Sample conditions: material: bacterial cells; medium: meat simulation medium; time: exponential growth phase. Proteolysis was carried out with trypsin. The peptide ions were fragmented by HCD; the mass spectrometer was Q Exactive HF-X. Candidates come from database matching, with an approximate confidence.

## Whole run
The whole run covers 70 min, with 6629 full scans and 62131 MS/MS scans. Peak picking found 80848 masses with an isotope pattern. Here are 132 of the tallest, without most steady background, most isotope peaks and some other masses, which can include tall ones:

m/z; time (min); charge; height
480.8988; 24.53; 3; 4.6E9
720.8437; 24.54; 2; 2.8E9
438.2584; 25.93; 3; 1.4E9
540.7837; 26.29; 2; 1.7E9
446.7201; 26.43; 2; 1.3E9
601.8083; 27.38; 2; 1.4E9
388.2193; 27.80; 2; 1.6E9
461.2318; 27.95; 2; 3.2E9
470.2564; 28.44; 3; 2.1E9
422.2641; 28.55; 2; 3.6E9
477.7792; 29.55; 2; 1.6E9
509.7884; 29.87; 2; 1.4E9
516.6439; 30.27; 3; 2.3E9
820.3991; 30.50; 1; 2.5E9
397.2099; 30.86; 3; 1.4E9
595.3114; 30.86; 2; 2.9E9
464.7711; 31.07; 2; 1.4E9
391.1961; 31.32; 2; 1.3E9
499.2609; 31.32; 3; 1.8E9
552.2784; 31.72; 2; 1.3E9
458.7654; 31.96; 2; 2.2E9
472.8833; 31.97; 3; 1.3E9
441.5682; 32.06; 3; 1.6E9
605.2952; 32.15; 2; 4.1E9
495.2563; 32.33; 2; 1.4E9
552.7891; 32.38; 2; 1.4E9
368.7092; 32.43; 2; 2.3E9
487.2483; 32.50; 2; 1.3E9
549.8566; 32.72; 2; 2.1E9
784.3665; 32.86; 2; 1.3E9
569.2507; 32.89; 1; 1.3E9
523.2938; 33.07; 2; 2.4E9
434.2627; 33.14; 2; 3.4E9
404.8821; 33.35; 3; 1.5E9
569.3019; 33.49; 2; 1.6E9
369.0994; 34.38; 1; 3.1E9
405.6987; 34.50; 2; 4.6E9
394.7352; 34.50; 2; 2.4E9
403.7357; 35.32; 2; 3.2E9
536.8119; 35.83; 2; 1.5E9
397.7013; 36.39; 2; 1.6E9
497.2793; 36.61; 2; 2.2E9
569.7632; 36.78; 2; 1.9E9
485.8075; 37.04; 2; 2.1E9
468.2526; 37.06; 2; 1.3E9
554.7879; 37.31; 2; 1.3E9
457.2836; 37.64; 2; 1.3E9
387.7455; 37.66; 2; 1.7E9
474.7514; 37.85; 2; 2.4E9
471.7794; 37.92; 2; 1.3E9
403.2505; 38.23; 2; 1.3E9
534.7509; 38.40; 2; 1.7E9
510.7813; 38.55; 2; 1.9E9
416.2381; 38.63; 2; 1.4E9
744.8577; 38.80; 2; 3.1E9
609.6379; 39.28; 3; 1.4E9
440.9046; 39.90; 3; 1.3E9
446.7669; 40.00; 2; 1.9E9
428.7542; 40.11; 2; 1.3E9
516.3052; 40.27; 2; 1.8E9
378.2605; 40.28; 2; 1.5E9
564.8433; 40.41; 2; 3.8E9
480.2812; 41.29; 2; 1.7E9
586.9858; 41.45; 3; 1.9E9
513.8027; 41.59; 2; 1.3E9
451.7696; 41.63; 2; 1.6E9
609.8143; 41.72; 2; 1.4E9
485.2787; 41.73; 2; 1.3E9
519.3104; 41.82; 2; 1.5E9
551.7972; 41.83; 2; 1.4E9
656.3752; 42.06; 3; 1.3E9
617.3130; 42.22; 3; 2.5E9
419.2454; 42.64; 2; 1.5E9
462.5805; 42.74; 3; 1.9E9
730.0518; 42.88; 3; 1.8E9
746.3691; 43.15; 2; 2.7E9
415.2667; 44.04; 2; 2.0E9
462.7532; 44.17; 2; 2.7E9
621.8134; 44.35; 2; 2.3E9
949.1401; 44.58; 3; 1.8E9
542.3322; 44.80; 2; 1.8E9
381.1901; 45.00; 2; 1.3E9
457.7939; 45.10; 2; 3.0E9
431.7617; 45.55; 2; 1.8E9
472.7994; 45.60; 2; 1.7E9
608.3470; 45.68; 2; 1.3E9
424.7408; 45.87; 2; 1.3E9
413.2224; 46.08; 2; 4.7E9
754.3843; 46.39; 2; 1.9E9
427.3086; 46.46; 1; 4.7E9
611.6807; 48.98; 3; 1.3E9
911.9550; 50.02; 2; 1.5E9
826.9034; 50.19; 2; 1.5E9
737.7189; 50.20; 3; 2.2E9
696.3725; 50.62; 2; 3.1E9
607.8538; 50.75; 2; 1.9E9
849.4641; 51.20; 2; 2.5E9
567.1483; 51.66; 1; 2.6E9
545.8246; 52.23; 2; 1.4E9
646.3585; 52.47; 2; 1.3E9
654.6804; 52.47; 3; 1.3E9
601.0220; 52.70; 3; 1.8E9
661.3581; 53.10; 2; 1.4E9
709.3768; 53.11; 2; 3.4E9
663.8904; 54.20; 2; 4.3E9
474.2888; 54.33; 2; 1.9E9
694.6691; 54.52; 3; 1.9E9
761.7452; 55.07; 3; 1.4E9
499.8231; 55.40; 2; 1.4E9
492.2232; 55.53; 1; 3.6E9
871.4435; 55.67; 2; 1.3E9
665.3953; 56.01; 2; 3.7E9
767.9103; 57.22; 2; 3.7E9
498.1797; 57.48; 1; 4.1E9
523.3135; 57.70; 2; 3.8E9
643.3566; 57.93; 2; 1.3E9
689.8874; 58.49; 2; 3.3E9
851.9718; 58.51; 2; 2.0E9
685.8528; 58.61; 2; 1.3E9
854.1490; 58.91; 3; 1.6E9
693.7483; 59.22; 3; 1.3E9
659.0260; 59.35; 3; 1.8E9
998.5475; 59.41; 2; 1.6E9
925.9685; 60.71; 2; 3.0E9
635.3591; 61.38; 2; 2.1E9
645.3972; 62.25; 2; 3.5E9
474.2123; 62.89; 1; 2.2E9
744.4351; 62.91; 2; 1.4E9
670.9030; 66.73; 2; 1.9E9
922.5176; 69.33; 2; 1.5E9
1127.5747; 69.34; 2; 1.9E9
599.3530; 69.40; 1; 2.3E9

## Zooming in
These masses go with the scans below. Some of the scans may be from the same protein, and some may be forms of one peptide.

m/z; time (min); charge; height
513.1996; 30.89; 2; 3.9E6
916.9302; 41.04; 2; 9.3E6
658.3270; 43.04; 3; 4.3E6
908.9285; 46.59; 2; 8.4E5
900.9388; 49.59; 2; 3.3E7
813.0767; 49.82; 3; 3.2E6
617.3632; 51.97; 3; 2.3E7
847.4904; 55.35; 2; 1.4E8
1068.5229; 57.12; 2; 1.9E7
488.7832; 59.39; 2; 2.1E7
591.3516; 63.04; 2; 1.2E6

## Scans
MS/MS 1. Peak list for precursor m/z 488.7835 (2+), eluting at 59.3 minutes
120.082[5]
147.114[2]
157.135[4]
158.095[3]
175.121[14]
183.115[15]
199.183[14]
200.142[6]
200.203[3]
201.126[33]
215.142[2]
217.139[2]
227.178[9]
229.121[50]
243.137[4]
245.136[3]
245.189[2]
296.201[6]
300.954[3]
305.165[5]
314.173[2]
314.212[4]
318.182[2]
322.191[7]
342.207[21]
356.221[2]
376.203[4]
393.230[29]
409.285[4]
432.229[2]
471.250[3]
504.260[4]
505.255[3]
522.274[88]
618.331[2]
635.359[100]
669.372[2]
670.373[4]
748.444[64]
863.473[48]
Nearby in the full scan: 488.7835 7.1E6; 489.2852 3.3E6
Peak assignments: 175.121 y1, 322.191 y2, 393.230 y3, 522.274 y4, 635.359 y5, 318.182 y5(2+), 748.444 y6, 863.473 y7, 229.121 b2, 342.207 b3, 158.095 y1-17, 305.165 y2-17, 376.203 y3-17, 504.260 y4-18, 618.331 y5-17, 201.126 a2, 314.212 a3, 199.183 internal-IL-28, 215.142 internal-LE-28, 227.178 internal-IL, 243.137 internal-LE, 314.173 internal-LEA, 356.221 internal-ILE, 471.250 internal-DILE, 120.082 imm F
Assignment: LDILEAFR (prob. 99%)

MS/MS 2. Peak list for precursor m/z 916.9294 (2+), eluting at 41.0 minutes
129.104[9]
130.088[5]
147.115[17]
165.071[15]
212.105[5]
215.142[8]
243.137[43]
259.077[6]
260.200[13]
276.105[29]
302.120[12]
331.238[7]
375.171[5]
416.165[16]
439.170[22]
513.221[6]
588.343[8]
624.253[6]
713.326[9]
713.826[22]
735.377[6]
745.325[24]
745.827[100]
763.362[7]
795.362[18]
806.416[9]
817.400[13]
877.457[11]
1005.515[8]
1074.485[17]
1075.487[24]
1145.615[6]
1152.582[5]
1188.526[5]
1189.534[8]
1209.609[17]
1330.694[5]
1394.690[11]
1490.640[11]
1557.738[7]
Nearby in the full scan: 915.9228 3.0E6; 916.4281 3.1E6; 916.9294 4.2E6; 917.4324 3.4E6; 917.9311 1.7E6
Peak assignments: 147.115 y1, 260.200 y2, 331.238 y3, 588.343 y6, 735.377 y7, 806.416 y8, 877.457 y9, 1005.515 y10, 1152.582 y11, 1209.609 y12, 1394.690 y14, 276.105 b2, 439.170 b3, 624.253 b5, 129.104 y1-18, 130.088 y1-17, 1145.615 y12-64, 1330.694 y14-64, 212.105 b2-64, 259.077 b2-17, 375.171 b3-64
Assignment: M[Oxidation]QYGQGFQAAM[Oxidation]GAEAIK (prob. 99%)

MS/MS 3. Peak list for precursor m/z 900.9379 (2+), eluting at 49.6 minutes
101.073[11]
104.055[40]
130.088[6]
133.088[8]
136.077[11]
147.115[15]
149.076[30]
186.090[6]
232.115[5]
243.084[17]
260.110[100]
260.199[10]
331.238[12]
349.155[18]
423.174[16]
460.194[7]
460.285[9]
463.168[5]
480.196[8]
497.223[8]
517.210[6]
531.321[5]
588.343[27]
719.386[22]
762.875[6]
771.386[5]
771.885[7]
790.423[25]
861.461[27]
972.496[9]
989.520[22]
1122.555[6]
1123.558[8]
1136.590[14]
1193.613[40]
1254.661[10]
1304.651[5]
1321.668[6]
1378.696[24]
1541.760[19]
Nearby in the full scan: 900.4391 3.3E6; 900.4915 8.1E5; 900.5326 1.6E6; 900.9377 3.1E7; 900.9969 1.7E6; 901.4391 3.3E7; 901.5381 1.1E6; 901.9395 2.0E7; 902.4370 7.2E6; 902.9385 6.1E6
Against scan 2, this peptide measures about 31.98 Da lighter. The peaks in common include that scan's y1, y2, y3 and y6.
Peak assignments: 147.115 y1, 260.199 y2, 331.238 y3, 460.285 y4, 531.321 y5, 588.343 y6, 719.386 y7, 790.423 y8, 861.461 y9, 989.520 y10, 1136.590 y11, 1193.613 y12, 1321.668 y13, 1378.696 y14, 1541.760 y15, 771.386 y15(2+), 260.110 b2, 423.174 b3, 480.196 b4, 130.088 y1-17, 972.496 y10-17, 1304.651 y13-17, 762.875 y15-17(2+), 243.084 b2-17, 463.168 b4-17, 232.115 a2, 186.090 internal-GQ, 349.155 internal-QYG, 101.073 imm Q, 104.055 imm M, 136.077 imm Y, 771.885 y15(2+) M+1
Assignment: MQYGQGFQAAMGAEAIK (prob. 99%)

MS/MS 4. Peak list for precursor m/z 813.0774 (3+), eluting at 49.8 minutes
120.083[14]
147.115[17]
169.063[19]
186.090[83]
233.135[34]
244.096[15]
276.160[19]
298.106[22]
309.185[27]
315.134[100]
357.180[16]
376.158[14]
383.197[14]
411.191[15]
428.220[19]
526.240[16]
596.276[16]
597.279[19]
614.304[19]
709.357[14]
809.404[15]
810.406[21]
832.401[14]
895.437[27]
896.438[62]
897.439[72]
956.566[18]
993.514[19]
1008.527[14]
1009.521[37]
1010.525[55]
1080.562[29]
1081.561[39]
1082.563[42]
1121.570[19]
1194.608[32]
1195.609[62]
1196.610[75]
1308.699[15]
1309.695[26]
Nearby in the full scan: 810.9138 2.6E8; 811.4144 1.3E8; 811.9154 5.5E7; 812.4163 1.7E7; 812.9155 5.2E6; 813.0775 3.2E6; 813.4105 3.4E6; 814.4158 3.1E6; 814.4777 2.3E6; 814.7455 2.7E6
Peak assignments: 956.566 y9, 376.158 b3, 233.135 a2, 120.083 imm F
Assignment: M[Oxidation]IDVNNFENM[Oxidation]QIGLASPDKIR (prob. 60%)

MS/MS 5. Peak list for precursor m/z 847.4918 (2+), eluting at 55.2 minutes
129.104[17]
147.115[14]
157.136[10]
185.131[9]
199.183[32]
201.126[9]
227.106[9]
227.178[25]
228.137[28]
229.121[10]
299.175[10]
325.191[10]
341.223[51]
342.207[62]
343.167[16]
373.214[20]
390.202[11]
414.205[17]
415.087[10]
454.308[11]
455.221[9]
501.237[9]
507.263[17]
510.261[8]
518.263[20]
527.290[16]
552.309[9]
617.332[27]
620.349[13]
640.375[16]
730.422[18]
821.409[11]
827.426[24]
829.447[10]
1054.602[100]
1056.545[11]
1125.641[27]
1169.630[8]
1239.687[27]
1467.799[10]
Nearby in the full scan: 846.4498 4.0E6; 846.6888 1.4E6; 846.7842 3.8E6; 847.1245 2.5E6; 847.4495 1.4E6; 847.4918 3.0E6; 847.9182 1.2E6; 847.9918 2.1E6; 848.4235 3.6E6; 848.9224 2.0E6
Peak assignments: 147.115 y1, 390.202 y3, 518.263 y4, 617.332 y5, 730.422 y6, 1054.602 y9, 1125.641 y10, 1239.687 y11, 620.349 y11(2+), 1467.799 y13, 227.178 b2, 342.207 b3, 640.375 b6, 129.104 y1-18, 501.237 y4-17, 552.309 b5-17, 199.183 a2, 201.126 internal-LD-28, 228.137 internal-LN, 229.121 internal-LD, 299.175 internal-LNA, 325.191 internal-PNI, 341.223 internal-NII, 343.167 internal-DLN, 414.205 internal-DLNA, 454.308 internal-IIVQ
Assignment: LLDLNAPNIIVQNEK (prob. 99%)

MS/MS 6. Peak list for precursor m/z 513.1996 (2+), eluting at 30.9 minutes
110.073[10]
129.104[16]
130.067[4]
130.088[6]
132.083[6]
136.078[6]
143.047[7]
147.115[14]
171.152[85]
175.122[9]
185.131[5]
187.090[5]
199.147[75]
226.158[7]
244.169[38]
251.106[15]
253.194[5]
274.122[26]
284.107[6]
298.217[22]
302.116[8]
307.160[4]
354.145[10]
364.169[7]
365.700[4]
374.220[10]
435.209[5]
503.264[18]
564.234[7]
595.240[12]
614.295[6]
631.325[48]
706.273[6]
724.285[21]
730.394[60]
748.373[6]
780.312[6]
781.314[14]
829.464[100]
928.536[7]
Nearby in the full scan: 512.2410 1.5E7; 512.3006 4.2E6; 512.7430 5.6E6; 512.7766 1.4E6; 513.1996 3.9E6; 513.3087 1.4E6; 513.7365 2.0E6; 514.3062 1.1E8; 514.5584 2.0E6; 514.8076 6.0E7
Peak assignments: 147.115 y1, 364.169 y3, 435.209 y4, 595.240 y5, 724.285 y6, 302.116 b2, 129.104 y1-18, 130.088 y1-17, 706.273 y6-18, 284.107 b2-18, 274.122 a2
Assignment: DWEC[Carbamidomethyl]AC[Carbamidomethyl]GK (prob. 99%)

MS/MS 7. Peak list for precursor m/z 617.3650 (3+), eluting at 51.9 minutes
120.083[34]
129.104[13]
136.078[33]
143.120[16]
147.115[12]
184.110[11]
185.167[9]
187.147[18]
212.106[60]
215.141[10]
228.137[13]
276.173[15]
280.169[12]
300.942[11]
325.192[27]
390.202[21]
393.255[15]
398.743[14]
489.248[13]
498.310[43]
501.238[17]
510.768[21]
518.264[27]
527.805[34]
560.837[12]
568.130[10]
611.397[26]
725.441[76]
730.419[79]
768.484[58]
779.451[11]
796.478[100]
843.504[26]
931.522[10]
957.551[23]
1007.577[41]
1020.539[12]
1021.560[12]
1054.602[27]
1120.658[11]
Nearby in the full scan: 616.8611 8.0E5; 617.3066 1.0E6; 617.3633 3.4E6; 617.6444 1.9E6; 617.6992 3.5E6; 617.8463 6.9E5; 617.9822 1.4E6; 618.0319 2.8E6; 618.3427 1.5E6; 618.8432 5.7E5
Relative to scan 5, the neutral mass is about 156.10 Da heavier. Recurring here: scan 5's y1, y3, y4, y6 and y9. Moved by the same mass: that scan's b3 to 498.310 (b4 here), b6 to 796.478 (b7 here).
Peak assignments: 147.115 y1, 390.202 y3, 518.264 y4, 730.419 y6, 843.504 y7, 957.551 y8, 1054.602 y9, 527.805 y9(2+), 498.310 b4, 611.397 b5, 725.441 b6, 796.478 b7, 398.743 b7(2+), 1007.577 b9, 1120.658 b10, 560.837 b10(2+), 129.104 y1-18, 501.238 y4-17, 779.451 b7-17, 768.484 a7, 184.110 internal-PN-28, 212.106 internal-PN, 228.137 internal-LN, 325.192 internal-PNI
Assignment: RLLDLNAPNIIVQNEK (prob. 99%)

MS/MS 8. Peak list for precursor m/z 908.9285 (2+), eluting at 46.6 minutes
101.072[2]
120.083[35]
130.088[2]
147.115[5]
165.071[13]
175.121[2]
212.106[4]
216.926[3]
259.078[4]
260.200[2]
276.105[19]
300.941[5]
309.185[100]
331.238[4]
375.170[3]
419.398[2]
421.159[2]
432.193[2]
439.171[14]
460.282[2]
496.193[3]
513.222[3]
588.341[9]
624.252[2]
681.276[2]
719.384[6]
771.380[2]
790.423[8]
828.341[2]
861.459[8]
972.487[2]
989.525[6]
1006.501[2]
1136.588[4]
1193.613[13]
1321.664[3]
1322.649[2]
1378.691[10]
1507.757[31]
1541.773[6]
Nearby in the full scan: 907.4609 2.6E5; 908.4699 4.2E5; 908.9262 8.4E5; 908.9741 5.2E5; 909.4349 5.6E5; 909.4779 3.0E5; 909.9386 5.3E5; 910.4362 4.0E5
Relative to scan 2, the neutral mass is about 16.00 Da lighter. Recurring here: that scan's b2, b3, b5, y1, y2, y3 and y6. Moved by the same mass: that scan's y7 to 719.384, y8 to 790.423, y9 to 861.459, y10 to 989.525, y11 to 1136.588.
Peak assignments: 147.115 y1, 260.200 y2, 331.238 y3, 460.282 y4, 588.341 y6, 719.384 y7, 790.423 y8, 861.459 y9, 989.525 y10, 1136.588 y11, 1193.613 y12, 1321.664 y13, 1378.691 y14, 1541.773 y15, 771.380 y15(2+), 276.105 b2, 439.171 b3, 496.193 b4, 624.252 b5, 681.276 b6, 828.341 b7, 130.088 y1-17, 972.487 y10-17, 212.106 b2-64, 259.078 b2-17, 375.170 b3-64, 421.159 b3-18, 432.193 b4-64, 101.072 imm Q, 120.083 imm F
Assignment: M[Oxidation]QYGQGFQAAMGAEAIK (prob. 90%)

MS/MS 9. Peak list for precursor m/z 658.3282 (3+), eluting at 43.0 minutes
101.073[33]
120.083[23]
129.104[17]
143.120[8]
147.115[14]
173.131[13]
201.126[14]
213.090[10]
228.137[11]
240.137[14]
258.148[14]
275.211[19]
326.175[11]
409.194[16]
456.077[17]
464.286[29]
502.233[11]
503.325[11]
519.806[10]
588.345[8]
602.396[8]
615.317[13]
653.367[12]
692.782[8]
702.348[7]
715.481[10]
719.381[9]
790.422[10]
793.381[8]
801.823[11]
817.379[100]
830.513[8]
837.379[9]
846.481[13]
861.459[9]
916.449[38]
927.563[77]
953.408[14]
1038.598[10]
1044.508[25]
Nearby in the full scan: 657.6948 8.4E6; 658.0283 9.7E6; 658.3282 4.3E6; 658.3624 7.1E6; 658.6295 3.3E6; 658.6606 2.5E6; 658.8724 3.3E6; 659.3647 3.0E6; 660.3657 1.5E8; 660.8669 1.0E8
Relative to scan 8, this peptide measures about 156.12 Da heavier. Recurring here: scan 8's y1, y6, y7, y8 and y9. Shifted by that mass: scan 8's b6 to 837.379 (b7 here).
Peak assignments: 147.115 y1, 588.345 y6, 719.381 y7, 790.422 y8, 861.459 y9, 837.379 b7, 129.104 y1-18, 101.073 imm Q, 120.083 imm F
Assignment: RM[Oxidation]QYGQGFQAAMGAEAIK (prob. 90%)
Likely also present: TREDISDVQPDLVLDKK [z=3] - 275.211 y2, 502.233 b4, 503.325 y4, 602.396 y5, 615.317 b5, 702.348 b6, 715.481 y6, 817.379 b7, 830.513 y7, 916.449 b8, 927.563 y8, 1044.508 b9

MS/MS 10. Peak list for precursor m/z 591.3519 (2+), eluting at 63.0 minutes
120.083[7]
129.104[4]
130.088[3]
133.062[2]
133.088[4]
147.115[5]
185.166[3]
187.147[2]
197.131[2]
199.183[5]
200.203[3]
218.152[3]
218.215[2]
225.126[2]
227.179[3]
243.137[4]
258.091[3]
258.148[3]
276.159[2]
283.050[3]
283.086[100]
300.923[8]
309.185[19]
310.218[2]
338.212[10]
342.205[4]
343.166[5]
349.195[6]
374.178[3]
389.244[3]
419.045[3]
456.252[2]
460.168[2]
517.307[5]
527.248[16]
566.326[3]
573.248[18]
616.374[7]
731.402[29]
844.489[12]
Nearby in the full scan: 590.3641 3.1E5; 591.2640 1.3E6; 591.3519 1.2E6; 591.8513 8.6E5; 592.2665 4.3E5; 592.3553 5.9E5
Peak assignments: 147.115 y1, 276.159 y2, 389.244 y3, 517.307 y4, 616.374 y5, 731.402 y6, 844.489 y7, 225.126 b2, 338.212 b3, 566.326 b5, 129.104 y1-18, 130.088 y1-17, 258.148 y2-18, 197.131 a2, 310.218 a3, 342.205 internal-LLD, 343.166 internal-DVQ, 456.252 internal-LDVQ
Assignment: [Gln->pyro-Glu]-QLLLDVQLEK (prob. 99%)

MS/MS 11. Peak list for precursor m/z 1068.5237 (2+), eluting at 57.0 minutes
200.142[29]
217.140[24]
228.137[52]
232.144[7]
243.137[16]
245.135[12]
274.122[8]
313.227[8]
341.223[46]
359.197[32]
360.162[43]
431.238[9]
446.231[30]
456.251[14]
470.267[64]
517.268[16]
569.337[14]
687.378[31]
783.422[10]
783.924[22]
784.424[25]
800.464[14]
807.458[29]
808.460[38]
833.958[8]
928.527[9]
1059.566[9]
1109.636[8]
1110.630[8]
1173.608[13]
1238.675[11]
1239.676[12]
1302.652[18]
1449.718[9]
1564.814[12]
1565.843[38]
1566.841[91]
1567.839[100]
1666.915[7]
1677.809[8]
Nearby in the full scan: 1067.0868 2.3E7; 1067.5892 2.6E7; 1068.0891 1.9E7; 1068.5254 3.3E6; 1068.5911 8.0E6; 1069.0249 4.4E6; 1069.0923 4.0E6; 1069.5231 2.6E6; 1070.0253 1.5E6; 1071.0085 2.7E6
Peak assignments: 359.197 y3, 446.231 y4, 517.268 y5, 687.378 y7, 800.464 y8, 928.527 y9, 1059.566 y10, 1173.608 y11, 1302.652 y12, 1449.718 y13, 1677.809 y15, 245.135 b2, 360.162 b3, 456.251 y9-17(2+), 217.140 a2
Assignment: MIDVNNFENMQIGLASPDK (prob. 99%)
Likely also present: NLIEVPMVESTIPHEVIGR [z=2] - 228.137 b2, 232.144 y2, 341.223 b3, 470.267 b4, 569.337 b5, 807.458 y7

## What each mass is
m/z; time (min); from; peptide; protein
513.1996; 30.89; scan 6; DWEC[Carbamidomethyl]AC[Carbamidomethyl]GK; rpoC
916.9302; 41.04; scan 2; M[Oxidation]QYGQGFQAAM[Oxidation]GAEAIK; rpoC
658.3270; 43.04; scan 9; RM[Oxidation]QYGQGFQAAMGAEAIK; rpoC
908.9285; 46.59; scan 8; M[Oxidation]QYGQGFQAAMGAEAIK; rpoC
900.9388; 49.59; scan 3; MQYGQGFQAAMGAEAIK; rpoC
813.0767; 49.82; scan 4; M[Oxidation]IDVNNFENM[Oxidation]QIGLASPDKIR (uncertain); rpoC, if the peptide is right
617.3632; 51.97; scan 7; RLLDLNAPNIIVQNEK; rpoC
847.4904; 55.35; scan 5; LLDLNAPNIIVQNEK; rpoC
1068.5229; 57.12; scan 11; MIDVNNFENMQIGLASPDK; rpoC
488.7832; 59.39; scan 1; LDILEAFR; rpoC
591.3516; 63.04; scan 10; [Gln->pyro-Glu]-QLLLDVQLEK; rpoC

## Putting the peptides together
- Scans 1, 2, 3, 5, 6, 7, 8, 9, 10 and 11: 8 peptides of DNA-directed RNA polymerase subunit beta' (rpoC, A0AAW9JXY1). These scans cover residues 1-19, 57-64, 159-186, 210-217 and 270-285 of its 1215 residues. Scan 4 may belong here too.